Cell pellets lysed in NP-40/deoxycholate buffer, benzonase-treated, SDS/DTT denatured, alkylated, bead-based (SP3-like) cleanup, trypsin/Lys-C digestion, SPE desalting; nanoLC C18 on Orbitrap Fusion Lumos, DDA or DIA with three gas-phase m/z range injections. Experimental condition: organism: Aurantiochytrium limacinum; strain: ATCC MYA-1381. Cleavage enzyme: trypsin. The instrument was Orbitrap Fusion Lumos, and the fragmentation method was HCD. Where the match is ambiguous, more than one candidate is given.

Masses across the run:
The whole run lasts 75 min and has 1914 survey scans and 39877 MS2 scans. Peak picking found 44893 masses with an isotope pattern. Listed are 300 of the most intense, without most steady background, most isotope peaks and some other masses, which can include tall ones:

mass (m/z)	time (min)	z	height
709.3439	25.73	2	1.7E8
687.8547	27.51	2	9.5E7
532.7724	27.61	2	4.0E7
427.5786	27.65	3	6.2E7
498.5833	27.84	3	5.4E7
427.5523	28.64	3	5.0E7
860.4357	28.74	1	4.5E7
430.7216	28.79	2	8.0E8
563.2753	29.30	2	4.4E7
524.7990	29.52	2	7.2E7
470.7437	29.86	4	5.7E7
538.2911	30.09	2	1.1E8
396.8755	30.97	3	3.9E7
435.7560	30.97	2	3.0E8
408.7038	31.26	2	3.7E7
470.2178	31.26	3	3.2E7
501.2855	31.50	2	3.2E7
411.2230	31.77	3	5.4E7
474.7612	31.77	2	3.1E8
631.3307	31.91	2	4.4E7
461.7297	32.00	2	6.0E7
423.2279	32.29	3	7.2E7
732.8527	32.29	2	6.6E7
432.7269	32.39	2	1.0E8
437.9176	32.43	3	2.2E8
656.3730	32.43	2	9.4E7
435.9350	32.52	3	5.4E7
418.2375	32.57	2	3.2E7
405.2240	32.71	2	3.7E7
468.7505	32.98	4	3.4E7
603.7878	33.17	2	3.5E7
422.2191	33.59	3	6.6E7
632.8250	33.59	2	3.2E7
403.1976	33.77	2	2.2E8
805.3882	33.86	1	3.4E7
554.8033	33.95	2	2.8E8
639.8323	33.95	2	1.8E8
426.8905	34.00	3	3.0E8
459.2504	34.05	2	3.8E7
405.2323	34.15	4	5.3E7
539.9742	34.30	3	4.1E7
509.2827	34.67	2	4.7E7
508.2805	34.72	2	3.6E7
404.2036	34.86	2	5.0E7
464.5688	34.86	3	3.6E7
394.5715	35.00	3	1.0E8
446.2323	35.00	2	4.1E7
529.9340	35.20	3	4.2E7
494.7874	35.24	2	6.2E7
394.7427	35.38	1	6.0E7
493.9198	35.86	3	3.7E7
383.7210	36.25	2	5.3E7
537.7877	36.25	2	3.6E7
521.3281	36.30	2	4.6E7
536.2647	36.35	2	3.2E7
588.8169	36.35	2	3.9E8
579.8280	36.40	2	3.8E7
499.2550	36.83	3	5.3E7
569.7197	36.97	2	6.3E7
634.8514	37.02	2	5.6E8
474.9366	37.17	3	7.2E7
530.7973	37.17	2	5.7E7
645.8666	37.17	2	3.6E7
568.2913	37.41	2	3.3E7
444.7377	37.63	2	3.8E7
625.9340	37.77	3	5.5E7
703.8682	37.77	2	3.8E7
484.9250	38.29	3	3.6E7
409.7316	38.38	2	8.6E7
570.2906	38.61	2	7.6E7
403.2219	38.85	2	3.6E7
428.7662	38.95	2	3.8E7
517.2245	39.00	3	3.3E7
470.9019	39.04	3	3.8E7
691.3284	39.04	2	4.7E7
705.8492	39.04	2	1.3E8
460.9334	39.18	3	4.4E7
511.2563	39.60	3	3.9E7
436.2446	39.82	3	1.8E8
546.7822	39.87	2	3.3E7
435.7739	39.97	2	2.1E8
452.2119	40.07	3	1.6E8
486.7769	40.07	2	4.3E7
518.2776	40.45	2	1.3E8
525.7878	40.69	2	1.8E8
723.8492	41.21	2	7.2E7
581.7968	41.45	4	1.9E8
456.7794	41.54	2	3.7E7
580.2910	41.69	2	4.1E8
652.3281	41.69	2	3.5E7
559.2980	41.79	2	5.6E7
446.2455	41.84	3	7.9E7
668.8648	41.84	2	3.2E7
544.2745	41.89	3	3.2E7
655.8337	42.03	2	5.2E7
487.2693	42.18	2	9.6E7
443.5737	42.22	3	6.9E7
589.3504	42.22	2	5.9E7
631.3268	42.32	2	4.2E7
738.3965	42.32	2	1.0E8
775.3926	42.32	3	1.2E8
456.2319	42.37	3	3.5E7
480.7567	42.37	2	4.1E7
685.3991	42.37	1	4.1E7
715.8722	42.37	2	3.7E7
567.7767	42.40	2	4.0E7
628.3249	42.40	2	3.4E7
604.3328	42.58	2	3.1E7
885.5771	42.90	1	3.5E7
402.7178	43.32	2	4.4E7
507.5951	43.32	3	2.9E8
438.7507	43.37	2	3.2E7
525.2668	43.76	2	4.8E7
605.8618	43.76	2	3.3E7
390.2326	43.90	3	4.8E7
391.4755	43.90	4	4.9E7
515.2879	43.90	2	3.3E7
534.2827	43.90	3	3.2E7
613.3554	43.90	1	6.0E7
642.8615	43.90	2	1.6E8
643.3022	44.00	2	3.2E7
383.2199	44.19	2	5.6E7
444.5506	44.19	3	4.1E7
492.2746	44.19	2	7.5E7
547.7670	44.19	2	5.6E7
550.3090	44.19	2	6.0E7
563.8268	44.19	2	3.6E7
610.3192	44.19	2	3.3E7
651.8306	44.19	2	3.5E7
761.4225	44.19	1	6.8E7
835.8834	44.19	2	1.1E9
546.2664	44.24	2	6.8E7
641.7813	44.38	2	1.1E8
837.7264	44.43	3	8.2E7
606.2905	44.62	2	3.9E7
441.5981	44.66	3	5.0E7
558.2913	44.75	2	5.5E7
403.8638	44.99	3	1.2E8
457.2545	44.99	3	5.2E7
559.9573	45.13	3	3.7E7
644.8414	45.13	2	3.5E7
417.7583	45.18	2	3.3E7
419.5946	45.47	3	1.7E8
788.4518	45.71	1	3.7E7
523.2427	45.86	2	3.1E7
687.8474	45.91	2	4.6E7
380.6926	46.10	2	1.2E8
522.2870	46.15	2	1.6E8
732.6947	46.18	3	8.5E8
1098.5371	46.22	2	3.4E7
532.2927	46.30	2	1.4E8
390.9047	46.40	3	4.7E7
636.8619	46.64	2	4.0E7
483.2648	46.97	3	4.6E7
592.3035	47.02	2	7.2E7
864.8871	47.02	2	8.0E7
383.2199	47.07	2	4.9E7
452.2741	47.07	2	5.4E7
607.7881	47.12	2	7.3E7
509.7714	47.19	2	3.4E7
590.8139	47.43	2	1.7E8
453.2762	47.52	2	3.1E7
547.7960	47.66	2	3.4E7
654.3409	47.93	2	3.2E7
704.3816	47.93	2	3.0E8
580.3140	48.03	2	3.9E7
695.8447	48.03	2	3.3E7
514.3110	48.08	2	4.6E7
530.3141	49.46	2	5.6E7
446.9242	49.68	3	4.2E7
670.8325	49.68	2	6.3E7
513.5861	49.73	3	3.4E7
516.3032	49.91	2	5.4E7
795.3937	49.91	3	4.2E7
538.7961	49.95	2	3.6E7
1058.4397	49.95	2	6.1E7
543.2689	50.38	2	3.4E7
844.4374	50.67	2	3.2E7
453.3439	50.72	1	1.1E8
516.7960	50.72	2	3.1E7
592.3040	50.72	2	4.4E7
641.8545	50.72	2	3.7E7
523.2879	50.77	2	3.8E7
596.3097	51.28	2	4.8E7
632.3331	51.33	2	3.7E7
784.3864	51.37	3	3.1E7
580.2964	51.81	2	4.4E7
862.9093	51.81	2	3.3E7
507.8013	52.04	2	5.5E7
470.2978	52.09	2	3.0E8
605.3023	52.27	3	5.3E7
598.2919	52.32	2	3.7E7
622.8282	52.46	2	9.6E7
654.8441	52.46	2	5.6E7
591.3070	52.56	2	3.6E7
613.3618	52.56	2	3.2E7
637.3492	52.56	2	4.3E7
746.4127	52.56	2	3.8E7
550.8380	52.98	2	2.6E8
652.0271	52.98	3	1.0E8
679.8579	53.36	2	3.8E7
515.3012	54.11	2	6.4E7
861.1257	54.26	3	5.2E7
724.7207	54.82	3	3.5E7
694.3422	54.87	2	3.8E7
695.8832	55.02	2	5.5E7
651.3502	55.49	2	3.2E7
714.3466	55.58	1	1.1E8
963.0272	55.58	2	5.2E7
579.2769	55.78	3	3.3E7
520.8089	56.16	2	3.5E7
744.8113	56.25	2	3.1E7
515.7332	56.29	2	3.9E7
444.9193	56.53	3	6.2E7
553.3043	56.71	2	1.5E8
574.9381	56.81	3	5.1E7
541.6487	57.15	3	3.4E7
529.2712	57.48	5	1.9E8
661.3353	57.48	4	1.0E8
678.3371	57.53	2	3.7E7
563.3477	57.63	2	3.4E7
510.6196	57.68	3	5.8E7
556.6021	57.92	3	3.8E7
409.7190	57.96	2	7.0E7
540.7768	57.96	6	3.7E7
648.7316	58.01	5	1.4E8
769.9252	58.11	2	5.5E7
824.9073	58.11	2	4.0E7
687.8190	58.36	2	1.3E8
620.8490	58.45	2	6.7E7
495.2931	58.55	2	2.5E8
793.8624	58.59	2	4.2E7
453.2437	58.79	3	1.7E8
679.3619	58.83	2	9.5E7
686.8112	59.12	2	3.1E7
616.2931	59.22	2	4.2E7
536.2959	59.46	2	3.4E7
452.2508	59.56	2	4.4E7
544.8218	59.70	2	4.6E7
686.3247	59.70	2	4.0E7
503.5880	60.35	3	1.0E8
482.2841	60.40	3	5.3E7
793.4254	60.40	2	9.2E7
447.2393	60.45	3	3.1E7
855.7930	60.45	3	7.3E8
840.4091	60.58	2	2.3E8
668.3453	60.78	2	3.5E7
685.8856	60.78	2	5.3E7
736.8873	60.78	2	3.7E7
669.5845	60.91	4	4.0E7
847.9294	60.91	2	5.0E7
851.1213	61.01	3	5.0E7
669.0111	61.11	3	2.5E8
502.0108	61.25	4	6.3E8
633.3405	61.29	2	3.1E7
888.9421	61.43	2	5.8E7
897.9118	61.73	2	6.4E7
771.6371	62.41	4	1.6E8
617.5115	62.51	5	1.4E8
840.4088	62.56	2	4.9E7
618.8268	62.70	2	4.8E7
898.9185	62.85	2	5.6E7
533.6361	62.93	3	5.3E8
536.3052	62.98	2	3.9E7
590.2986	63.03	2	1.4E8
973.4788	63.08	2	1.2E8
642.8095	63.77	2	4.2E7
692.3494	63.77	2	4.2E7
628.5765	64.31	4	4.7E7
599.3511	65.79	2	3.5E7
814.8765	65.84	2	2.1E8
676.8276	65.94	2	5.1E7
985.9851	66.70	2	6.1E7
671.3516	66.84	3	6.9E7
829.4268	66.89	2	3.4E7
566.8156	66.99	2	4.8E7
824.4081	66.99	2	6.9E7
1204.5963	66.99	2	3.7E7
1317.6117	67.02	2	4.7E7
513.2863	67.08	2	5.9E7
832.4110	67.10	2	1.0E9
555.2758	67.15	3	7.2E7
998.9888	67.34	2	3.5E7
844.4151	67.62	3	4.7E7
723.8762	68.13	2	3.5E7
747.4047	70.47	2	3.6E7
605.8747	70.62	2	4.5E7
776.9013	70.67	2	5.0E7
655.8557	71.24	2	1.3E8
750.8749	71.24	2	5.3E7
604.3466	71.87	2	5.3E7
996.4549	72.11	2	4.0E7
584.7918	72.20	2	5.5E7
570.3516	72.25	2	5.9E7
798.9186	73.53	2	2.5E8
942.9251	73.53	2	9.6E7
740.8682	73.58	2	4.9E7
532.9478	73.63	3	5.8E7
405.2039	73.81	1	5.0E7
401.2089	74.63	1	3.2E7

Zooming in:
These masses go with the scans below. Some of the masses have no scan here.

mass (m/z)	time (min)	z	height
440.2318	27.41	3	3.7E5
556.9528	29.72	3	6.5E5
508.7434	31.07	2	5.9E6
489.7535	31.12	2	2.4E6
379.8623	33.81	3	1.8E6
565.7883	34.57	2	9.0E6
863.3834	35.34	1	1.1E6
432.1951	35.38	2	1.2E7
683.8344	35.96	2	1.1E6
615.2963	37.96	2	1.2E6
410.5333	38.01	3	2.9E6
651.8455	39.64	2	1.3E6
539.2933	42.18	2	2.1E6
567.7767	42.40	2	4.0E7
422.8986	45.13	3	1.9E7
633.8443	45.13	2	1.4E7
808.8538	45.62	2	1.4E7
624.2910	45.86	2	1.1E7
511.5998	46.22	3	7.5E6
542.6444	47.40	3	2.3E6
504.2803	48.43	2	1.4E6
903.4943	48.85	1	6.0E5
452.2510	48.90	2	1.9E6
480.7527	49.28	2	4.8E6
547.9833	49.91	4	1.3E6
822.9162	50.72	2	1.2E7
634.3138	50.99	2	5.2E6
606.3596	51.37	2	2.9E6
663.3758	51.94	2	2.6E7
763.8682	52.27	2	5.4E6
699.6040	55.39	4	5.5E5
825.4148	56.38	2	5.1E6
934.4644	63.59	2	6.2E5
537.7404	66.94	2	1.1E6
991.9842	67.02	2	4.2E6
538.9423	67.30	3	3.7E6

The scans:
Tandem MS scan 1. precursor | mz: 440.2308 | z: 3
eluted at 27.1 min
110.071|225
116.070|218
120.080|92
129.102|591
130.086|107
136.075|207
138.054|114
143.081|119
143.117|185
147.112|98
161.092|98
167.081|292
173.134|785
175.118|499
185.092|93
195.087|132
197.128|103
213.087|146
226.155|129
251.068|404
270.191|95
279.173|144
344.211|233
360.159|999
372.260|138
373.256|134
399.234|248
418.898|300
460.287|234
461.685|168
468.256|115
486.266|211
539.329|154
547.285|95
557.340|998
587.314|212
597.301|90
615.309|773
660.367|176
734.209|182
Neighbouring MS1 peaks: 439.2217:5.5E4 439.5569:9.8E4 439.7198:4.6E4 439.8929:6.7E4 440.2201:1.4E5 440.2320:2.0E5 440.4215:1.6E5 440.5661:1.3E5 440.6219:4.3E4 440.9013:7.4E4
Suggested sequence: RLESEM[+15.9949]PSVVR - 99%
Matched peaks:
| m/z | ion |
|---|---|
| 175.118 | y1+ |
| 270.191 | b2+ |
| 279.173 | y5++ |
| 373.256 | y3+ |
| 399.234 | b3+ |
| 418.898 | precursor-CH4SO+++ |
| 460.287 | y4+ |
| 468.256 | b4-H2O+ |
| 486.266 | b4+ |
| 539.329 | y5-H2O+ |
| 557.340 | y5+ |
| 587.314 | a5+ |
| 597.301 | b5-H2O+ |
| 615.309 | b5+ |

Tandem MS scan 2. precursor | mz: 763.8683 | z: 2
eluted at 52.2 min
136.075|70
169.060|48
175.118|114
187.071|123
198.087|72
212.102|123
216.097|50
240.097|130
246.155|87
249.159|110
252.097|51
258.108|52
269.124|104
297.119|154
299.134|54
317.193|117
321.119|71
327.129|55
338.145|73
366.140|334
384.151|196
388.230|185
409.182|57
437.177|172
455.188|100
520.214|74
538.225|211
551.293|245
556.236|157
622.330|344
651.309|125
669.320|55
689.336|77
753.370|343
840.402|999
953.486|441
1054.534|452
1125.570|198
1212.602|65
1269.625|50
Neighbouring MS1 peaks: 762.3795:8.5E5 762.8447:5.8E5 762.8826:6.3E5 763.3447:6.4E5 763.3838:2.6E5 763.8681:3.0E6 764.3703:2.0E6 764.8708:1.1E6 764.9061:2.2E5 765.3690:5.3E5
Suggested sequence: EGAGSATLSMAYAAAR - 99%
Matched peaks:
| m/z | ion |
|---|---|
| 136.075 | Imm-Y |
| 169.060 | b2-H2O+ |
| 175.118 | y1+ |
| 187.071 | b2+ |
| 198.087 | int. AGS-H2O |
| 216.097 | int. AGS |
| 240.097 | b3-H2O+ |
| 246.155 | y2+ |
| 258.108 | b3+ |
| 297.119 | b4-H2O+ |
| 317.193 | y3+ |
| 384.151 | b5-H2O+ |
| 388.230 | y4+ |
| 455.188 | b6-H2O+ |
| 551.293 | y5+ |
| 556.236 | b7-H2O+ |
| 622.330 | y6+ |
| 669.320 | b8-H2O+ |
| 753.370 | y7+ |
| 840.402 | y8+ |
| 953.486 | y9+ |
| 1054.534 | y10+ |
| 1125.570 | y11+ |
| 1212.602 | y12+ |
| 1269.625 | y13+ |

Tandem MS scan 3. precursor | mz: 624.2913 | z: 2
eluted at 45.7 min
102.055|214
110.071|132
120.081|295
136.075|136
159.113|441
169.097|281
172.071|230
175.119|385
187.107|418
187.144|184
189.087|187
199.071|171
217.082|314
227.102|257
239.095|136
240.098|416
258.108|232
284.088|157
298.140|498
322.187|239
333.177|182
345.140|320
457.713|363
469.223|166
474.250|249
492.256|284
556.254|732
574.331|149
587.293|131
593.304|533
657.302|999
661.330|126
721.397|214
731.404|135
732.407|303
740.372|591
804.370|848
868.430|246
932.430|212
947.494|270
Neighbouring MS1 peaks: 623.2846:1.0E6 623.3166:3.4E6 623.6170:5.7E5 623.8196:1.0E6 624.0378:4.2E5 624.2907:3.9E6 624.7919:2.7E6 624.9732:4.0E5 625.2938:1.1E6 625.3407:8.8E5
Suggested sequence: VSEQFTSM[+15.9949]FR - 99%
Matched peaks:
| m/z | ion |
|---|---|
| 102.055 | Imm-E |
| 120.081 | Imm-F |
| 159.113 | a2+ |
| 169.097 | b2-H2O+ |
| 175.119 | y1+ |
| 187.107 | b2+ |
| 189.087 | int. TS |
| 199.071 | int. SE-H2O |
| 217.082 | int. SE |
| 240.098 | int. EQ-H2O |
| 258.108 | int. EQ |
| 298.140 | b3-H2O+ |
| 322.187 | y2+ |
| 345.140 | int. SEQ |
| 457.713 | y7-H2O++ |
| 469.223 | y3+ |
| 492.256 | y4-CH4SO+ |
| 556.254 | y4+ |
| 593.304 | y5-CH4SO+ |
| 657.302 | y5+ |
| 740.372 | y6-CH4SO+ |
| 804.370 | y6+ |
| 868.430 | y7-CH4SO+ |
| 932.430 | y7+ |

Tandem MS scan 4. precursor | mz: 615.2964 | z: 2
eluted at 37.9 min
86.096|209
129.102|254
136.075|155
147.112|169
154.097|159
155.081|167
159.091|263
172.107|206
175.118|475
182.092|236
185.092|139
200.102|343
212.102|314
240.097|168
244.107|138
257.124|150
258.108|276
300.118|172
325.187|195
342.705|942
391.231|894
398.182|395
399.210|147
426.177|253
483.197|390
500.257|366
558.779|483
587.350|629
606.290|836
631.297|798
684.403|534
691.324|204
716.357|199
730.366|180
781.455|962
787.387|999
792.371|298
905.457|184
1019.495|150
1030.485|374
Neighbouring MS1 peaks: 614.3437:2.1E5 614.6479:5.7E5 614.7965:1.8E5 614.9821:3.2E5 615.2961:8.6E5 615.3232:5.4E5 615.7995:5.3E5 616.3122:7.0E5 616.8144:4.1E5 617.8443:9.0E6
Suggested sequence: QAGWGVMTSHR - 99%
Matched peaks:
| m/z | ion |
|---|---|
| 159.091 | Imm-W |
| 172.107 | a2+ |
| 175.118 | y1+ |
| 182.092 | b2-H2O+ |
| 200.102 | b2+ |
| 240.097 | b3-NH3+ |
| 244.107 | int. GW |
| 257.124 | b3+ |
| 399.210 | y3+ |
| 426.177 | b4-NH3+ |
| 483.197 | b5-NH3+ |
| 500.257 | y4+ |
| 606.290 | precursor-H2O++ |
| 631.297 | y5+ |
| 730.366 | y6+ |
| 787.387 | y7+ |
| 1030.485 | y9+ |

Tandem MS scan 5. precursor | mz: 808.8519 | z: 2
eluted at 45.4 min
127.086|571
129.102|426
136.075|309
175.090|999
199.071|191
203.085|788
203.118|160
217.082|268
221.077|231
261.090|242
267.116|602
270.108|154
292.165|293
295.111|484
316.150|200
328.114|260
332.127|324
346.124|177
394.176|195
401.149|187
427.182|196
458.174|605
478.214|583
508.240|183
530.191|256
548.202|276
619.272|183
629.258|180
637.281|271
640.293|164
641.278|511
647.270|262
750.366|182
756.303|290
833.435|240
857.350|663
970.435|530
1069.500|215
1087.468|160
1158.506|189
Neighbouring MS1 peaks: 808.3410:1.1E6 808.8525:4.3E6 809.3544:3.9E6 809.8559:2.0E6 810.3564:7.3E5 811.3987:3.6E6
Suggested sequence: FFYASSACVYN[+0.9840]ESK - 30%; alternatively FFYASSACVYNESK picked at isotope +1 - 30%
Deamidation and a 13C precursor both add about 1 Da.
Matched peaks, assuming the first:
| m/z | ion |
|---|---|
| 129.102 | y1-H2O+ |
| 136.075 | Imm-Y |
| 478.214 | y4+ |
| 641.278 | y5+ |

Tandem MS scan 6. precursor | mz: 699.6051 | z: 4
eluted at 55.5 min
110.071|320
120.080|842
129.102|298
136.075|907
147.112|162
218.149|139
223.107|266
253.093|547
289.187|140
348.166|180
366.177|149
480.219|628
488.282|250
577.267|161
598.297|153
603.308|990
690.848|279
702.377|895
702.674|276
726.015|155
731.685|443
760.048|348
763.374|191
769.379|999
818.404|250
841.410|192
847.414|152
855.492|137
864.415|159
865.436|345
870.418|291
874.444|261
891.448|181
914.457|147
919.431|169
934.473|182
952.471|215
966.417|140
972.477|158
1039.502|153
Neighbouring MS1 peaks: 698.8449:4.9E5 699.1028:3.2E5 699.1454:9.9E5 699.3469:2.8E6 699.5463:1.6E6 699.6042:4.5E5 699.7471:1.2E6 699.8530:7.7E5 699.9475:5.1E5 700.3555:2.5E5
Suggested sequence: IDKPFVEKPVDGDDHNIYIYYPR picked at isotope +2 - 50%
Matched peaks:
| m/z | ion |
|---|---|
| 110.071 | Imm-H |
| 120.080 | Imm-F |
| 136.075 | Imm-Y |
| 480.219 | int. DHNI |
| 598.297 | y4+ |
| 731.685 | y18+++ |
| 769.379 | b14-H2O++ |
| 841.410 | b21+++ |
| 874.444 | y6+ |

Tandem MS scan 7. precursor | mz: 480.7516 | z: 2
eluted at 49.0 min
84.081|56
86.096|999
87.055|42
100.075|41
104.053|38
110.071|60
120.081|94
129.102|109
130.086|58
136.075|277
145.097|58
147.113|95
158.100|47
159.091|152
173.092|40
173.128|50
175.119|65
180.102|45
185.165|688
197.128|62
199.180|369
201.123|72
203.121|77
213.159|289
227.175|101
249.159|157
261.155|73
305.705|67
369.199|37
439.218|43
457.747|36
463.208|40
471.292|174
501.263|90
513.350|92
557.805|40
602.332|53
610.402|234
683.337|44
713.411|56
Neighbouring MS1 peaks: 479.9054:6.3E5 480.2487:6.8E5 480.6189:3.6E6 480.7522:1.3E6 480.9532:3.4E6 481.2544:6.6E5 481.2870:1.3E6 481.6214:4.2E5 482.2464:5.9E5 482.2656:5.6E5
Suggested sequence: ATWMPLNK - 85%
Matched peaks:
| m/z | ion |
|---|---|
| 84.081 | Imm-K-NH3 |
| 86.096 | Imm-L/I |
| 87.055 | Imm-N |
| 104.053 | Imm-M |
| 129.102 | y1-H2O+ |
| 130.086 | y1-NH3+ |
| 145.097 | a2+ |
| 147.113 | y1+ |
| 159.091 | Imm-W |
| 173.092 | b2+ |
| 261.155 | y2+ |
| 471.292 | y4+ |
| 602.332 | y5+ |

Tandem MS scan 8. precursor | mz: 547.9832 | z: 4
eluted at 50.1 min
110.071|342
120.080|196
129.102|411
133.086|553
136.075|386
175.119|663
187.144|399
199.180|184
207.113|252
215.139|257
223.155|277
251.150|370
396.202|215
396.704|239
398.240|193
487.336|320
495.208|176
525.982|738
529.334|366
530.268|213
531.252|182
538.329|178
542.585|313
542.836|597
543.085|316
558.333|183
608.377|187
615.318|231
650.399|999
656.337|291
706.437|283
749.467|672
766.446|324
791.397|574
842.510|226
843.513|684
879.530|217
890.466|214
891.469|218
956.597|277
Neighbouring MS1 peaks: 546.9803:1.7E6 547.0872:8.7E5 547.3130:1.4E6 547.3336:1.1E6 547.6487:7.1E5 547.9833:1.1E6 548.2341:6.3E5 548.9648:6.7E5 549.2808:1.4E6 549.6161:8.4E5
Suggested sequence: not identified

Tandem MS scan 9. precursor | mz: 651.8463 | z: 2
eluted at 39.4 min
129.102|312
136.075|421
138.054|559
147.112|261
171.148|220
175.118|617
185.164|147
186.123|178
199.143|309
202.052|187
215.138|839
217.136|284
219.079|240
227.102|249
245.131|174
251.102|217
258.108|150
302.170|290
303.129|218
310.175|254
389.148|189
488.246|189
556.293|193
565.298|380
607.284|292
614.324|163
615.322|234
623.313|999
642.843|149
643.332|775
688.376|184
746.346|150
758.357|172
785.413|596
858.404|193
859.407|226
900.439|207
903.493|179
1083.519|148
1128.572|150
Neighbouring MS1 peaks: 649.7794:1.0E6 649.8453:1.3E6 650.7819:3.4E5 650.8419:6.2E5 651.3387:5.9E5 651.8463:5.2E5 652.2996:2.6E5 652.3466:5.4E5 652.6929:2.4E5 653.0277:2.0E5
Suggested sequence: RLESEMPSVVR - 50%
Matched peaks:
| m/z | ion |
|---|---|
| 175.118 | y1+ |
| 642.843 | precursor-H2O++ |
| 643.332 | precursor-NH3++ |
| 688.376 | y6+ |
| 746.346 | b6+ |
| 1128.572 | b10+ |

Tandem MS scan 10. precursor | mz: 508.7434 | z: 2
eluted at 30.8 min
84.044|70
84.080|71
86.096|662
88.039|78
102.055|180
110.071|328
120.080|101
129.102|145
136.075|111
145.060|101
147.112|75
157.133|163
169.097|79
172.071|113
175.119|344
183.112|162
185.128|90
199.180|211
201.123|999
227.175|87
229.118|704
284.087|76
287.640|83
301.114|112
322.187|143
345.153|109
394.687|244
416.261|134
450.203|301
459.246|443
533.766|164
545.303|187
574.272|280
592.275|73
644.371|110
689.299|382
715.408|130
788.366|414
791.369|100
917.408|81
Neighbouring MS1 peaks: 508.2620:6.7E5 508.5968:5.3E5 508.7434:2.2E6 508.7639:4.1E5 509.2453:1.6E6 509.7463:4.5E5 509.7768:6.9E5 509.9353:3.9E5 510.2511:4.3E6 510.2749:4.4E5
Suggested sequence: VEVDDHFR - 99%
Matched peaks:
| m/z | ion |
|---|---|
| 84.044 | Imm-E-H2O |
| 88.039 | Imm-D |
| 102.055 | Imm-E |
| 110.071 | Imm-H |
| 120.080 | Imm-F |
| 175.119 | y1+ |
| 201.123 | a2+ |
| 229.118 | b2+ |
| 287.640 | y4++ |
| 322.187 | y2+ |
| 345.153 | y5++ |
| 394.687 | y6++ |
| 450.203 | y7-H2O++ |
| 459.246 | y3+ |
| 574.272 | y4+ |
| 689.299 | y5+ |
| 788.366 | y6+ |
| 917.408 | y7+ |

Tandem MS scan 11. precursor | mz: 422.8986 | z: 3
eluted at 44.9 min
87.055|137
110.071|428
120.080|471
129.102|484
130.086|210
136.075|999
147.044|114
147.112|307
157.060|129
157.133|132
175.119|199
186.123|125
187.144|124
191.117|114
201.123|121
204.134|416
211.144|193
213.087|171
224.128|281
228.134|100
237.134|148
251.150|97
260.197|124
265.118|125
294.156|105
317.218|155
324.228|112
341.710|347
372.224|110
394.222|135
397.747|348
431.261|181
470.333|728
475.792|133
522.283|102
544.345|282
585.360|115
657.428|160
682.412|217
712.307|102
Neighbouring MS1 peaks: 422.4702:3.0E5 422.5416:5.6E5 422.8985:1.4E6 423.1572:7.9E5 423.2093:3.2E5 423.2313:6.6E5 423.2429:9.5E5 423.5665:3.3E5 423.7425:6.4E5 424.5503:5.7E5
Suggested sequence: NSDGVHILNIGK - 99%
Matched peaks:
| m/z | ion |
|---|---|
| 87.055 | a1+ |
| 110.071 | Imm-H |
| 129.102 | y1-H2O+ |
| 130.086 | y1-NH3+ |
| 147.112 | y1+ |
| 186.123 | y2-H2O+ |
| 204.134 | y2+ |
| 294.156 | int. GVH |
| 317.218 | y3+ |
| 397.747 | y7++ |
| 431.261 | y4+ |
| 475.792 | y9++ |
| 544.345 | y5+ |
| 657.428 | y6+ |

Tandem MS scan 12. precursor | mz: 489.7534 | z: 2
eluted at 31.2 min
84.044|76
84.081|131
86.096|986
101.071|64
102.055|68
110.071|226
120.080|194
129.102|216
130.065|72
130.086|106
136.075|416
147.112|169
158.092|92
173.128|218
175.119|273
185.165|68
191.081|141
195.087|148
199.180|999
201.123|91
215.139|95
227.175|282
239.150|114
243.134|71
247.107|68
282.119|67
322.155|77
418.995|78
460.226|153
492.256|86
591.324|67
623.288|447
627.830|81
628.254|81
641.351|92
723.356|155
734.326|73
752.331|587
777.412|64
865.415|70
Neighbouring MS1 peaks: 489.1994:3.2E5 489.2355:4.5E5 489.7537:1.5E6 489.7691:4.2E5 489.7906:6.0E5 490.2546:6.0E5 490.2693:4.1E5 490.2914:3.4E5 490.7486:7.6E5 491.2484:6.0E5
Suggested sequence: LLEYNNGR - 99%
Matched peaks:
| m/z | ion |
|---|---|
| 84.044 | Imm-E-H2O |
| 86.096 | Imm-L/I |
| 102.055 | Imm-E |
| 136.075 | Imm-Y |
| 158.092 | y1-NH3+ |
| 175.119 | y1+ |
| 199.180 | a2+ |
| 215.139 | int. LE-CO |
| 227.175 | b2+ |
| 243.134 | int. LE |
| 460.226 | y4+ |
| 623.288 | y5+ |
| 734.326 | y6-H2O+ |
| 752.331 | y6+ |
| 865.415 | y7+ |

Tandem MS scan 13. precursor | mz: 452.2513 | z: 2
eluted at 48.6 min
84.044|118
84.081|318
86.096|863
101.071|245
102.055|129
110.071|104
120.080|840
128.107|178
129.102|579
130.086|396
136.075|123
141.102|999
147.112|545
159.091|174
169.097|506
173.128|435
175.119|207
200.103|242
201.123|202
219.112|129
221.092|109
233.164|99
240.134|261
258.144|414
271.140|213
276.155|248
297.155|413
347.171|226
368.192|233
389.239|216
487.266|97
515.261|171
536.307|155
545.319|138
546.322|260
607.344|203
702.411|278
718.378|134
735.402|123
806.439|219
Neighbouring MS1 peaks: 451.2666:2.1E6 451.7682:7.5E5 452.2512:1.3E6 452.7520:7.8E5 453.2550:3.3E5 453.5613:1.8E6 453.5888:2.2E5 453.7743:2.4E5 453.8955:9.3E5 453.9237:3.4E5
Suggested sequence: PAQAFIEK - 99%
Matched peaks:
| m/z | ion |
|---|---|
| 84.044 | Imm-E-H2O |
| 84.081 | Imm-K-NH3 |
| 86.096 | Imm-L/I |
| 101.071 | Imm-Q |
| 102.055 | Imm-E |
| 120.080 | Imm-F |
| 129.102 | y1-H2O+ |
| 130.086 | y1-NH3+ |
| 141.102 | a2+ |
| 147.112 | y1+ |
| 169.097 | b2+ |
| 200.103 | int. AQ |
| 219.112 | int. AF |
| 258.144 | y2-H2O+ |
| 271.140 | int. AQA |
| 276.155 | y2+ |
| 297.155 | b3+ |
| 347.171 | int. QAF |
| 368.192 | b4+ |
| 389.239 | y3+ |
| 487.266 | a5+ |
| 515.261 | b5+ |
| 536.307 | y4+ |
| 607.344 | y5+ |
| 718.378 | y6-NH3+ |
| 735.402 | y6+ |
| 806.439 | y7+ |

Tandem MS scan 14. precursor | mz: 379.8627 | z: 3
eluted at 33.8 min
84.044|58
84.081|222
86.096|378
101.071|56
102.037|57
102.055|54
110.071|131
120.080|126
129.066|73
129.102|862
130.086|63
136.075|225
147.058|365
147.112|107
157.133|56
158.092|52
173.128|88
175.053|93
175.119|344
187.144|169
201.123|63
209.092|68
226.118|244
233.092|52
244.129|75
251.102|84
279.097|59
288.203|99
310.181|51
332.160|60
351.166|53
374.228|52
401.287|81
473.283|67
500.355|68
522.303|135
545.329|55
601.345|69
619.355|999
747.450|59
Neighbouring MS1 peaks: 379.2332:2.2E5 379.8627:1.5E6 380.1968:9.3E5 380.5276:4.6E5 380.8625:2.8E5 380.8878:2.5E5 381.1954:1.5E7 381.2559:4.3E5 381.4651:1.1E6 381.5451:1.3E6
Suggested sequence: ACTDKPSFIR - 99%
Matched peaks:
| m/z | ion |
|---|---|
| 84.081 | Imm-K-NH3 |
| 86.096 | Imm-L/I |
| 120.080 | Imm-F |
| 147.058 | a2+ |
| 158.092 | y1-NH3+ |
| 175.053 | b2+ |
| 175.119 | y1+ |
| 244.129 | int. DK |
| 288.203 | y2+ |
| 310.181 | y5++ |
| 332.160 | int. PSF |
| 374.228 | y6++ |
| 522.303 | y4+ |
| 601.345 | y5-H2O+ |
| 619.355 | y5+ |
| 747.450 | y6+ |

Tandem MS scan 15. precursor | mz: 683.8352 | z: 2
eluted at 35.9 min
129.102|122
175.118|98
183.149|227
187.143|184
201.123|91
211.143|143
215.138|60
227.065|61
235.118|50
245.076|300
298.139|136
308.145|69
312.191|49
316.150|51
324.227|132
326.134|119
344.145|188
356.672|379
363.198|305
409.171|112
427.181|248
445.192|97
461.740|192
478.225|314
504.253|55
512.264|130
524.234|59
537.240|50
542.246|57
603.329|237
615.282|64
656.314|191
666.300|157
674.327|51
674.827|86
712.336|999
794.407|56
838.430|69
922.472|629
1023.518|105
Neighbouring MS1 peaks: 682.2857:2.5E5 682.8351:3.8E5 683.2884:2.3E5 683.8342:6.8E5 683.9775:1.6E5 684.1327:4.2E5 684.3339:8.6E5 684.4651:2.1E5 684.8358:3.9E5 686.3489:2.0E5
Suggested sequence: EDVTPIPHDSTR - 99%
Matched peaks:
| m/z | ion |
|---|---|
| 175.118 | y1+ |
| 183.149 | int. PI-CO |
| 201.123 | int. VT |
| 211.143 | int. PI |
| 227.065 | b2-H2O+ |
| 235.118 | int. PH |
| 245.076 | b2+ |
| 312.191 | int. TPI |
| 316.150 | a3+ |
| 326.134 | b3-H2O+ |
| 344.145 | b3+ |
| 356.672 | y6++ |
| 363.198 | y3+ |
| 427.181 | b4-H2O+ |
| 445.192 | b4+ |
| 461.740 | y8++ |
| 478.225 | y4+ |
| 512.264 | y9++ |
| 524.234 | b5-H2O+ |
| 542.246 | b5+ |
| 615.282 | y5+ |
| 674.827 | precursor-H2O++ |
| 712.336 | y6+ |
| 922.472 | y8+ |
| 1023.518 | y9+ |

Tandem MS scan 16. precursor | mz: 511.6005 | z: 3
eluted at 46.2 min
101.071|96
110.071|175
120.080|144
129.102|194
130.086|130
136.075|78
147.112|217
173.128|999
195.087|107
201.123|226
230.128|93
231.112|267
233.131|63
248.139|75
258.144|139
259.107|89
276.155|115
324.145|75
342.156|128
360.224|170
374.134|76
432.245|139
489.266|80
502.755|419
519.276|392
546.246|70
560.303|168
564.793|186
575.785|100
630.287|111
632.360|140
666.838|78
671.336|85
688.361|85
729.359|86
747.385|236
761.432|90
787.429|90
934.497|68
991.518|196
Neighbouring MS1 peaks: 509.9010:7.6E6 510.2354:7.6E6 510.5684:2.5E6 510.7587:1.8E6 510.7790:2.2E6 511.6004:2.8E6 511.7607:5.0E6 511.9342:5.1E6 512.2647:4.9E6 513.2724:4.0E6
Suggested sequence: TVFGHGFVQAEGGVK - 99%
Matched peaks:
| m/z | ion |
|---|---|
| 101.071 | Imm-Q |
| 110.071 | Imm-H |
| 120.080 | Imm-F |
| 129.102 | y1-H2O+ |
| 130.086 | y1-NH3+ |
| 147.112 | y1+ |
| 173.128 | a2+ |
| 195.087 | int. GH |
| 201.123 | b2+ |
| 342.156 | int. FGH |
| 360.224 | y4+ |
| 489.266 | y5+ |
| 560.303 | y6+ |
| 564.793 | y11++ |
| 666.838 | y13++ |
| 671.336 | y7-NH3+ |
| 688.361 | y7+ |
| 787.429 | y8+ |
| 934.497 | y9+ |
| 991.518 | y10+ |

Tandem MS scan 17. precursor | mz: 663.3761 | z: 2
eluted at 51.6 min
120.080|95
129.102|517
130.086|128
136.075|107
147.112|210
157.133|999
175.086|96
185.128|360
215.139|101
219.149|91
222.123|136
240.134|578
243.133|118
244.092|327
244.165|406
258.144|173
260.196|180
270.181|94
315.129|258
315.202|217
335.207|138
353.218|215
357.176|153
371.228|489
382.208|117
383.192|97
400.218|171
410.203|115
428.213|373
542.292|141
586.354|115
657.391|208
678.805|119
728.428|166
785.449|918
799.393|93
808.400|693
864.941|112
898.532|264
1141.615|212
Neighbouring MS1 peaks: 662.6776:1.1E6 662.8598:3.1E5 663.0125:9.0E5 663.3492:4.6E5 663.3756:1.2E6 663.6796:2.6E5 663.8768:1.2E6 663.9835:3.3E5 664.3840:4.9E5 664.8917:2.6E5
Suggested sequence: unidentified

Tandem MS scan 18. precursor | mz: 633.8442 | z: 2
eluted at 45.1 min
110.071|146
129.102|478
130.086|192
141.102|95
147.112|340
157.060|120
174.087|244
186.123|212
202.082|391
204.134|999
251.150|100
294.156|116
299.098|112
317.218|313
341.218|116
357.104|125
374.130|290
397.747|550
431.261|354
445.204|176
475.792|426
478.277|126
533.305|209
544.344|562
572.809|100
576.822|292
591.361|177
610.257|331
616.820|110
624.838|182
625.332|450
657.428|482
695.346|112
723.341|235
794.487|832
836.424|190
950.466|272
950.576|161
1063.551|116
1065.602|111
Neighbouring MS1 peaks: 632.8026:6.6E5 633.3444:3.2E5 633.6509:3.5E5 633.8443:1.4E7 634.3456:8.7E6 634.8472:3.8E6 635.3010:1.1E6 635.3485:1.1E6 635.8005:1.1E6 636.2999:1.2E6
The same neutral mass as scan 11, in a different charge state and at about the same time. Shared peaks include scan 11's y1+, y2+, y3+, y4+, y5+, y6+, y7++ and y9++.
Suggested sequence: NSDGVHILNIGK - 99%
Matched peaks:
| m/z | ion |
|---|---|
| 110.071 | Imm-H |
| 129.102 | y1-H2O+ |
| 130.086 | y1-NH3+ |
| 147.112 | y1+ |
| 174.087 | a2+ |
| 186.123 | y2-H2O+ |
| 202.082 | b2+ |
| 204.134 | y2+ |
| 251.150 | int. HI |
| 294.156 | int. GVH |
| 299.098 | b3-H2O+ |
| 317.218 | y3+ |
| 341.218 | int. ILN |
| 357.104 | b4-NH3+ |
| 374.130 | b4+ |
| 397.747 | y7++ |
| 431.261 | y4+ |
| 475.792 | y9++ |
| 478.277 | int. HILN |
| 533.305 | y10++ |
| 544.344 | y5+ |
| 576.822 | y11++ |
| 610.257 | b6+ |
| 624.838 | precursor-H2O++ |
| 625.332 | precursor-NH3++ |
| 657.428 | y6+ |
| 695.346 | a7+ |
| 723.341 | b7+ |
| 794.487 | y7+ |
| 836.424 | b8+ |
| 950.466 | b9+ |
| 950.576 | y9+ |
| 1063.551 | b10+ |
| 1065.602 | y10+ |

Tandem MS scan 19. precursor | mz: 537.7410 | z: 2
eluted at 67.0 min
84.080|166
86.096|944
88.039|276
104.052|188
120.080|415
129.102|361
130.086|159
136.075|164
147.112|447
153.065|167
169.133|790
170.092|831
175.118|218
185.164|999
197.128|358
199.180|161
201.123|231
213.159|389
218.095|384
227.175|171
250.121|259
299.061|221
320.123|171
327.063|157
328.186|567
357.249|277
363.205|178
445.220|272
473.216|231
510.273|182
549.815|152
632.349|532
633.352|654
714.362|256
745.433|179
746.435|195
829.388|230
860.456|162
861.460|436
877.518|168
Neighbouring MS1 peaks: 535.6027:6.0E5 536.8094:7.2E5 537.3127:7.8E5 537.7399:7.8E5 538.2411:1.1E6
Suggested sequence: NMDGFFLCK - 99%
Matched peaks:
| m/z | ion |
|---|---|
| 84.080 | Imm-K-NH3 |
| 86.096 | Imm-L/I |
| 88.039 | Imm-D |
| 104.052 | Imm-M |
| 120.080 | Imm-F |
| 129.102 | y1-H2O+ |
| 130.086 | y1-NH3+ |
| 147.112 | y1+ |
| 218.095 | a2+ |
| 250.121 | y2+ |
| 320.123 | int. DGF |
| 363.205 | y3+ |
| 510.273 | y4+ |
| 714.362 | y6+ |
| 829.388 | y7+ |

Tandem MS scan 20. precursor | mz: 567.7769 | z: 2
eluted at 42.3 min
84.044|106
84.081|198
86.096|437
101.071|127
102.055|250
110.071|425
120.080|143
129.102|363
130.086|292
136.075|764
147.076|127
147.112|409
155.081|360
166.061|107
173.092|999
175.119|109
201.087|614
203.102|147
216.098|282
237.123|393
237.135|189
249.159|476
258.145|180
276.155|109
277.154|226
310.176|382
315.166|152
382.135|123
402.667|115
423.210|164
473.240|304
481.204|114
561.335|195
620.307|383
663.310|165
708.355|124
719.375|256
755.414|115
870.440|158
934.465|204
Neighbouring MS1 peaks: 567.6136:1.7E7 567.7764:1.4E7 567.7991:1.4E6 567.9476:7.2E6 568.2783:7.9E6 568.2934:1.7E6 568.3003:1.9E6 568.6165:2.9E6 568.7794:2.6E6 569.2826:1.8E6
Suggested sequence: AESQVFYYK - 99%
Matched peaks:
| m/z | ion |
|---|---|
| 84.044 | Imm-E-H2O |
| 84.081 | Imm-K-NH3 |
| 101.071 | Imm-Q |
| 102.055 | Imm-E |
| 120.080 | Imm-F |
| 129.102 | y1-H2O+ |
| 130.086 | y1-NH3+ |
| 136.075 | Imm-Y |
| 147.112 | y1+ |
| 173.092 | a2+ |
| 201.087 | b2+ |
| 216.098 | int. SQ |
| 310.176 | y2+ |
| 315.166 | int. SQV |
| 473.240 | y3+ |
| 620.307 | y4+ |
| 719.375 | y5+ |
| 934.465 | y7+ |

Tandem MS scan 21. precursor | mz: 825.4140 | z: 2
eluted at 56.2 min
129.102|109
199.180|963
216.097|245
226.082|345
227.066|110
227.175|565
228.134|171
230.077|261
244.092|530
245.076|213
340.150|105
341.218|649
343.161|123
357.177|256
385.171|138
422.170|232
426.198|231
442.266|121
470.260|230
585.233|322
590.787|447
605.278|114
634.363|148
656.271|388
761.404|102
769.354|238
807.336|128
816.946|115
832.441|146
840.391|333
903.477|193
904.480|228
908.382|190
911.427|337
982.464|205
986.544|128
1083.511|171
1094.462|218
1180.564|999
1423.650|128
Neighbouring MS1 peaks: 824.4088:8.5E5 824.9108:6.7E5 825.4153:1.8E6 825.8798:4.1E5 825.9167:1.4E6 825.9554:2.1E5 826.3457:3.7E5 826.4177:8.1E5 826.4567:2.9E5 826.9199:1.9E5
Suggested sequence: IINEPTAAALAYGCDK - 99%
Matched peaks:
| m/z | ion |
|---|---|
| 129.102 | y1-H2O+ |
| 199.180 | a2+ |
| 216.097 | int. NE-CO |
| 226.082 | int. NE-H2O |
| 227.175 | b2+ |
| 228.134 | int. IN |
| 244.092 | int. NE |
| 341.218 | b3+ |
| 357.177 | int. INE |
| 422.170 | y4+ |
| 442.266 | a4+ |
| 470.260 | b4+ |
| 585.233 | y5+ |
| 590.787 | y12++ |
| 656.271 | y6+ |
| 769.354 | y7+ |
| 840.391 | y8+ |
| 911.427 | y9+ |
| 982.464 | y10+ |
| 1083.511 | y11+ |
| 1180.564 | y12+ |
| 1423.650 | y14+ |

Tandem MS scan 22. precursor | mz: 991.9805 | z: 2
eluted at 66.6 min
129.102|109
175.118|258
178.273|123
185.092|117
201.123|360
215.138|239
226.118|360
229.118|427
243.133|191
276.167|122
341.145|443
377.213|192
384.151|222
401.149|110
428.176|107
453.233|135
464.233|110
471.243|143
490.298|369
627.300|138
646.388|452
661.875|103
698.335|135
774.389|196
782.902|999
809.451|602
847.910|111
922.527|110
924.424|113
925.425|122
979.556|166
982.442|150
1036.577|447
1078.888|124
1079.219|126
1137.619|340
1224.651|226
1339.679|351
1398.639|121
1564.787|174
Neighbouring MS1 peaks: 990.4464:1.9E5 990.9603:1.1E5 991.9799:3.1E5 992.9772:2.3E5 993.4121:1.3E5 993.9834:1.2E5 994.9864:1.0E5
Suggested sequence: DISCPQDSTGGIYGVLTTR - 99%
Matched peaks:
| m/z | ion |
|---|---|
| 175.118 | y1+ |
| 201.123 | a2+ |
| 215.138 | int. LT |
| 226.118 | int. PQ |
| 229.118 | b2+ |
| 276.167 | y2+ |
| 341.145 | int. PQD |
| 377.213 | y3+ |
| 401.149 | b4-H2O+ |
| 428.176 | int. PQDS |
| 490.298 | y4+ |
| 646.388 | y6+ |
| 774.389 | y15-NH3++ |
| 782.902 | y15++ |
| 809.451 | y7+ |
| 922.527 | y8+ |
| 979.556 | y9+ |
| 1036.577 | y10+ |
| 1137.619 | y11+ |
| 1224.651 | y12+ |
| 1339.679 | y13+ |
| 1564.787 | y15+ |

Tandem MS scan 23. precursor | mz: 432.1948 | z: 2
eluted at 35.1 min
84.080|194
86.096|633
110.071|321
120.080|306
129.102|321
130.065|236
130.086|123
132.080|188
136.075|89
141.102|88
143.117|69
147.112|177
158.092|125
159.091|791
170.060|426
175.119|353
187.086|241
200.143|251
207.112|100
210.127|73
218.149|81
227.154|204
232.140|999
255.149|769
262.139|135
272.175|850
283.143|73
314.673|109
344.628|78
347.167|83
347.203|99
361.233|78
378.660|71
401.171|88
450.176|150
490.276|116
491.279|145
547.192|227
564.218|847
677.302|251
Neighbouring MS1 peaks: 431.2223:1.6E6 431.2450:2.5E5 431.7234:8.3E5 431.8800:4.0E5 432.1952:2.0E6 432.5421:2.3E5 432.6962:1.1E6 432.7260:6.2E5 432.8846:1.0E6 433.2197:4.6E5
Suggested sequence: WINCDGR - 99%
Matched peaks:
| m/z | ion |
|---|---|
| 86.096 | Imm-L/I |
| 158.092 | y1-NH3+ |
| 159.091 | Imm-W |
| 175.119 | y1+ |
| 232.140 | y2+ |
| 272.175 | a2+ |
| 347.167 | y3+ |
| 450.176 | y4+ |
| 547.192 | y5-NH3+ |
| 564.218 | y5+ |
| 677.302 | y6+ |

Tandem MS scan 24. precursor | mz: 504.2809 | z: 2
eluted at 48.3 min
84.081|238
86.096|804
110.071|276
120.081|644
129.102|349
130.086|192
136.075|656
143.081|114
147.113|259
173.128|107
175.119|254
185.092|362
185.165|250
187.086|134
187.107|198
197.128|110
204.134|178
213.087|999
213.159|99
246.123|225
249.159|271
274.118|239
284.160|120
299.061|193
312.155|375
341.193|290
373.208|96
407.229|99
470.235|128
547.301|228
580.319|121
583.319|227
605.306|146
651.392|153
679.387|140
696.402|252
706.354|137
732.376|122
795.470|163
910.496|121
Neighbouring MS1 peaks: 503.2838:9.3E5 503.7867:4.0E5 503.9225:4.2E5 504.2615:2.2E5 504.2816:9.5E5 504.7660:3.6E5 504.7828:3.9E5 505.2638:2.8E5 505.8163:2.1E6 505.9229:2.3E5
Suggested sequence: PDVLLEHGK - 99%
Matched peaks:
| m/z | ion |
|---|---|
| 84.081 | Imm-K-NH3 |
| 86.096 | Imm-L/I |
| 110.071 | Imm-H |
| 129.102 | y1-H2O+ |
| 130.086 | y1-NH3+ |
| 147.113 | y1+ |
| 185.092 | a2+ |
| 185.165 | int. VL-CO |
| 187.107 | y2-NH3+ |
| 204.134 | y2+ |
| 213.087 | b2+ |
| 213.159 | int. VL |
| 284.160 | a3+ |
| 312.155 | b3+ |
| 341.193 | y3+ |
| 407.229 | b4-H2O+ |
| 470.235 | y4+ |
| 583.319 | y5+ |
| 696.402 | y6+ |
| 795.470 | y7+ |
| 910.496 | y8+ |

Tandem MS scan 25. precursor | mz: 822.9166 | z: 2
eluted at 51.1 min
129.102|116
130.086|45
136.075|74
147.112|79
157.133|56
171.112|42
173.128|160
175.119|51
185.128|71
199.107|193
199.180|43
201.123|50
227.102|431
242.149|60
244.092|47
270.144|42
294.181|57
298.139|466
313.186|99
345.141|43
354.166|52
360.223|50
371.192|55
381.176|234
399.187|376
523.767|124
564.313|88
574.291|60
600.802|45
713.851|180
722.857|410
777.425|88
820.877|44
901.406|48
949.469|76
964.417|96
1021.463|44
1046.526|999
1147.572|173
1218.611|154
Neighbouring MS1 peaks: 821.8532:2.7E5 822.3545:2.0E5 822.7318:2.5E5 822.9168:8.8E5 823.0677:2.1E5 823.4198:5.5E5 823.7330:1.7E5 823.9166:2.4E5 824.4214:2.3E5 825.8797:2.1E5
Suggested sequence: SIPEATPGDNVGFNVK - 99%
Matched peaks:
| m/z | ion |
|---|---|
| 129.102 | y1-H2O+ |
| 130.086 | y1-NH3+ |
| 147.112 | y1+ |
| 171.112 | int. TP-CO |
| 173.128 | a2+ |
| 199.107 | int. TP |
| 201.123 | b2+ |
| 227.102 | int. PE |
| 270.144 | int. ATP |
| 298.139 | int. PEA |
| 360.223 | y3+ |
| 399.187 | int. PEAT |
| 523.767 | y10++ |
| 564.313 | y5+ |
| 574.291 | y11++ |
| 600.802 | y12-H2O++ |
| 713.851 | y14-H2O++ |
| 722.857 | y14++ |
| 777.425 | y7+ |
| 949.469 | y9+ |
| 1046.526 | y10+ |
| 1147.572 | y11+ |
| 1218.611 | y12+ |

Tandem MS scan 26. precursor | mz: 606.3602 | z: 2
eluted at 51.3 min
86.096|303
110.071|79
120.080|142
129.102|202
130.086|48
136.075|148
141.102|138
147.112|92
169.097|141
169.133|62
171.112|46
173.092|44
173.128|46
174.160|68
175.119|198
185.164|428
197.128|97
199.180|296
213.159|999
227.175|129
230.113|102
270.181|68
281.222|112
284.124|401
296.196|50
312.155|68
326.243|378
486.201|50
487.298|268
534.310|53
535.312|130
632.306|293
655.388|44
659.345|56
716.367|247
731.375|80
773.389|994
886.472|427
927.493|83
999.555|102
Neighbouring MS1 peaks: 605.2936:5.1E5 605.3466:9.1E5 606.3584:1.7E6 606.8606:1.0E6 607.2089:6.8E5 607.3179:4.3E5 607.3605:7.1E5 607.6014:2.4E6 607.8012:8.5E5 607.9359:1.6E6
Suggested sequence: VLLIGGGDGGVVR - 99%
Matched peaks:
| m/z | ion |
|---|---|
| 86.096 | Imm-L/I |
| 171.112 | int. IG |
| 175.119 | y1+ |
| 185.164 | a2+ |
| 199.180 | int. LL-CO |
| 213.159 | b2+ |
| 227.175 | int. LL |
| 326.243 | b3+ |
| 487.298 | y5+ |
| 659.345 | y7+ |
| 716.367 | y8+ |
| 773.389 | y9+ |
| 886.472 | y10+ |
| 999.555 | y11+ |

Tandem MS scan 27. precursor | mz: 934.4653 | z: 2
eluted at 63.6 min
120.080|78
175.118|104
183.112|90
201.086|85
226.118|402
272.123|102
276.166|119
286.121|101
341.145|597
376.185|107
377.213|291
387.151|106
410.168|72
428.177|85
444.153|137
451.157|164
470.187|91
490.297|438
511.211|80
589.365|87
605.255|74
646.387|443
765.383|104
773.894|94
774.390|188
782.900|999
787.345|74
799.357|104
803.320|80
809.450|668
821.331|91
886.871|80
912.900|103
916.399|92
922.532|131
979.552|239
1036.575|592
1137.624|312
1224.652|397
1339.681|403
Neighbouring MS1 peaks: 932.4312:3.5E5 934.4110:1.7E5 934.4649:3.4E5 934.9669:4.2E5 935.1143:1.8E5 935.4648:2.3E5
Relative to scan 22, the neutral mass is about 115.03 Da lighter. The peaks in common include scan 22's y7+, y8+, y9+, y10+, y11+, y12+, y13+ and y15++.
Suggested sequence: ISCPQDSTGGIYGVLTTR - 99%
Matched peaks:
| m/z | ion |
|---|---|
| 175.118 | y1+ |
| 183.112 | b2-H2O+ |
| 226.118 | int. PQ |
| 276.166 | y2+ |
| 286.121 | b3-H2O+ |
| 341.145 | int. PQD |
| 377.213 | y3+ |
| 428.177 | int. PQDS |
| 444.153 | int. CPQD |
| 490.297 | y4+ |
| 589.365 | y5+ |
| 646.387 | y6+ |
| 773.894 | y15-H2O++ |
| 774.390 | y15-NH3++ |
| 782.900 | y15++ |
| 809.450 | y7+ |
| 922.532 | y8+ |
| 979.552 | y9+ |
| 1036.575 | y10+ |
| 1137.624 | y11+ |
| 1224.652 | y12+ |
| 1339.681 | y13+ |

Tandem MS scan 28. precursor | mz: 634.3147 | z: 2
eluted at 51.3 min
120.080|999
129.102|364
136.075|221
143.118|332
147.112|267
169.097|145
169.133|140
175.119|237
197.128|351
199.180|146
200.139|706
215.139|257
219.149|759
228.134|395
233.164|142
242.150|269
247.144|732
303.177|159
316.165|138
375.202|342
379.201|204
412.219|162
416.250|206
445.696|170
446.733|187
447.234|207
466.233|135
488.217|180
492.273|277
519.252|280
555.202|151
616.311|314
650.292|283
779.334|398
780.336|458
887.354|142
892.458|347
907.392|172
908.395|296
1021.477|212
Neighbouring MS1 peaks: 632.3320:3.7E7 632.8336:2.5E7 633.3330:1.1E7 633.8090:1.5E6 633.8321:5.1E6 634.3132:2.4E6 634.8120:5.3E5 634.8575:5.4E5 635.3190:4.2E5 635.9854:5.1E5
Suggested sequence: VFLQEMSEAGR picked at isotope +1 - 99%
Matched peaks:
| m/z | ion |
|---|---|
| 120.080 | Imm-F |
| 175.119 | y1+ |
| 219.149 | a2+ |
| 247.144 | b2+ |
| 303.177 | y3+ |
| 519.252 | y5+ |
| 650.292 | y6+ |
| 779.334 | y7+ |
| 780.336 | y7+ 13C |
| 907.392 | y8+ |
| 908.395 | y8+ 13C |

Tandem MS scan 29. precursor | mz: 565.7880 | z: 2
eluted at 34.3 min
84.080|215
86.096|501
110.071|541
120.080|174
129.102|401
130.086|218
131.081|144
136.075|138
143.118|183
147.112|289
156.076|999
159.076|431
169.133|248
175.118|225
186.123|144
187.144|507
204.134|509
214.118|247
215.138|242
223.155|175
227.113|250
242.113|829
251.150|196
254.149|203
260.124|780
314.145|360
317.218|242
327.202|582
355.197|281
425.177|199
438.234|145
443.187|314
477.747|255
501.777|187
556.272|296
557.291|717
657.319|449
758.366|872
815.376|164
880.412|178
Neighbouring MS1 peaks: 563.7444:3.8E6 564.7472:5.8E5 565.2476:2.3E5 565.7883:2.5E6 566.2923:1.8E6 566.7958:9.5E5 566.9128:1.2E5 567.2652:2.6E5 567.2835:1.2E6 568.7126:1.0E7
Suggested sequence: TGTITTIESAH - 99%
Matched peaks:
| m/z | ion |
|---|---|
| 86.096 | Imm-L/I |
| 110.071 | Imm-H |
| 131.081 | a2+ |
| 156.076 | y1+ |
| 159.076 | b2+ |
| 187.144 | int. TI-CO |
| 215.138 | int. TI |
| 227.113 | y2+ |
| 242.113 | b3-H2O+ |
| 260.124 | b3+ |
| 314.145 | y3+ |
| 355.197 | b4-H2O+ |
| 425.177 | y4-H2O+ |
| 443.187 | y4+ |
| 477.747 | y9-H2O++ |
| 556.272 | y5+ |
| 557.291 | b6-H2O+ |
| 657.319 | y6+ |
| 758.366 | y7+ |

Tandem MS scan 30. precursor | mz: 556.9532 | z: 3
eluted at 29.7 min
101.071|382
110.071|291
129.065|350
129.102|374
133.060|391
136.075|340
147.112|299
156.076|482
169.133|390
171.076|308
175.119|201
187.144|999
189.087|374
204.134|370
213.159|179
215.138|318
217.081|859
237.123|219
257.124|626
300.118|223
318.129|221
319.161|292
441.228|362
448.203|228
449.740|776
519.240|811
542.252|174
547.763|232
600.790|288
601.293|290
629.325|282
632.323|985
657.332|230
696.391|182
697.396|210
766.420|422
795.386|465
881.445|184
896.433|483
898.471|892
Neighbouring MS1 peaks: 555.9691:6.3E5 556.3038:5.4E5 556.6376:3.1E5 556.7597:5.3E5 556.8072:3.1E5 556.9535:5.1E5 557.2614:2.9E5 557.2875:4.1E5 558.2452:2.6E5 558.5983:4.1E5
Suggested sequence: AGQVIVEQHAIEHTH - 75%
Matched peaks:
| m/z | ion |
|---|---|
| 101.071 | a2+ |
| 110.071 | Imm-H |
| 129.065 | b2+ |
| 156.076 | y1+ |
| 257.124 | b3+ |
| 542.252 | y9-H2O++ |
| 600.790 | y10++ |
| 601.293 | y10++ 13C |
| 657.332 | y11++ |

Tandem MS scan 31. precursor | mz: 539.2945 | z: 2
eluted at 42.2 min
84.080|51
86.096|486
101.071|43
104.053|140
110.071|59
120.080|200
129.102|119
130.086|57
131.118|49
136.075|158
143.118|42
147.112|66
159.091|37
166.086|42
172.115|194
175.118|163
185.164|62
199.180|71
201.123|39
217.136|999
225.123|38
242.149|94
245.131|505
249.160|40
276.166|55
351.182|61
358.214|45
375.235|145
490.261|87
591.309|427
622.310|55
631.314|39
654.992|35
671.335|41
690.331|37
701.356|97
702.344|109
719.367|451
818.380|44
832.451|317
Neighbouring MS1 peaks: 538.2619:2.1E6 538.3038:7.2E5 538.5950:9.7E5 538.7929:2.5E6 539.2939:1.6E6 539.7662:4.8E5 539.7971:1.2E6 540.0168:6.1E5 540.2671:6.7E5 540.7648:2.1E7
Suggested sequence: MLIQTDVTR picked at isotope +1 - 99%
Matched peaks:
| m/z | ion |
|---|---|
| 86.096 | Imm-L/I |
| 101.071 | Imm-Q |
| 104.053 | Imm-M |
| 175.118 | y1+ |
| 201.123 | int. VT |
| 217.136 | a2+ |
| 242.149 | int. IQ |
| 245.131 | b2+ |
| 276.166 | y2+ |
| 351.182 | y6-H2O++ |
| 358.214 | b3+ |
| 375.235 | y3+ |
| 490.261 | y4+ |
| 591.309 | y5+ |
| 701.356 | y6-H2O+ |
| 702.344 | b6+ |
| 719.367 | y6+ |
| 832.451 | y7+ |

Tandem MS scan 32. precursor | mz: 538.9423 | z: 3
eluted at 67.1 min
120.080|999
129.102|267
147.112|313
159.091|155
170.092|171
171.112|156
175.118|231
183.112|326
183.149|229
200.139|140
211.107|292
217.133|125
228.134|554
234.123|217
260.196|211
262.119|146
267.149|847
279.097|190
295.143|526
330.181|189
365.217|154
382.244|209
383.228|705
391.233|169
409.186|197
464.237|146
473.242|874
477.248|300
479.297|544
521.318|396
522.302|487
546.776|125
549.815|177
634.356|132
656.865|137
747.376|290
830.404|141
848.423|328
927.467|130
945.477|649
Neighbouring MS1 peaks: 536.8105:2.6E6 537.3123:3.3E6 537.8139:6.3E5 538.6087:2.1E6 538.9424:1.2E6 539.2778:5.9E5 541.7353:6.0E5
Suggested sequence: LNFFFPTSGHTFAK picked at isotope +1 - 99%
Matched peaks:
| m/z | ion |
|---|---|
| 120.080 | Imm-F |
| 129.102 | y1-H2O+ |
| 147.112 | y1+ |
| 183.112 | y3++ |
| 200.139 | a2+ |
| 211.107 | b2-NH3+ |
| 228.134 | b2+ |
| 234.123 | int. NF-CO |
| 262.119 | int. NF |
| 267.149 | int. FF-CO |
| 295.143 | int. FF |
| 365.217 | y3+ |
| 409.186 | int. NFF |
| 464.237 | y9-H2O++ |
| 473.242 | y9++ |
| 546.776 | y10++ |
| 747.376 | y7+ |
| 848.423 | y8+ |
| 927.467 | y9-H2O+ |
| 945.477 | y9+ |

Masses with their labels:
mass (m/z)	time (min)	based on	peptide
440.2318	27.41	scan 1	RLESEM[+15.9949]PSVVR
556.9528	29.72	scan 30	AGQVIVEQHAIEHTH (uncertain)
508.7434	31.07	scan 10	VEVDDHFR
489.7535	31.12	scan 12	LLEYNNGR
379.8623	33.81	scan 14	ACTDKPSFIR
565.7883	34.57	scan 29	TGTITTIESAH
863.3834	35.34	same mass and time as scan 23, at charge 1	WINCDGR
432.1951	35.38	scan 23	WINCDGR
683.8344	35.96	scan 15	EDVTPIPHDSTR
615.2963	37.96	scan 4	QAGWGVMTSHR
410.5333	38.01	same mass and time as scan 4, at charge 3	QAGWGVMTSHR
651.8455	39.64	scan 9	RLESEMPSVVR (only a guess)
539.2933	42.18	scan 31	MLIQTDVTR picked at isotope +1
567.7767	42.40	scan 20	AESQVFYYK
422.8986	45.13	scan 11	NSDGVHILNIGK
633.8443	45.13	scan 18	NSDGVHILNIGK
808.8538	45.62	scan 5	FFYASSACVYN[+0.9840]ESK (only a guess)
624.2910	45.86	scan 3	VSEQFTSM[+15.9949]FR
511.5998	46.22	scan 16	TVFGHGFVQAEGGVK
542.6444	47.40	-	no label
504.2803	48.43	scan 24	PDVLLEHGK
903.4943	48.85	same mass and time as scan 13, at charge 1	PAQAFIEK
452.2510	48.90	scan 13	PAQAFIEK
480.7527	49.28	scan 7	ATWMPLNK
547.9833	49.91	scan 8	no label
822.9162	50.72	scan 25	SIPEATPGDNVGFNVK
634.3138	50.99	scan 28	VFLQEMSEAGR picked at isotope +1
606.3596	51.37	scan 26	VLLIGGGDGGVVR
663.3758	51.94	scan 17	no label
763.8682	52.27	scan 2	EGAGSATLSMAYAAAR
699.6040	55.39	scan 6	IDKPFVEKPVDGDDHNIYIYYPR picked at isotope +2 (only a guess)
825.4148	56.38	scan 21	IINEPTAAALAYGCDK
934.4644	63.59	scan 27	ISCPQDSTGGIYGVLTTR
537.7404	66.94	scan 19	NMDGFFLCK
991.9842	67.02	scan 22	DISCPQDSTGGIYGVLTTR
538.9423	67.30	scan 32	LNFFFPTSGHTFAK picked at isotope +1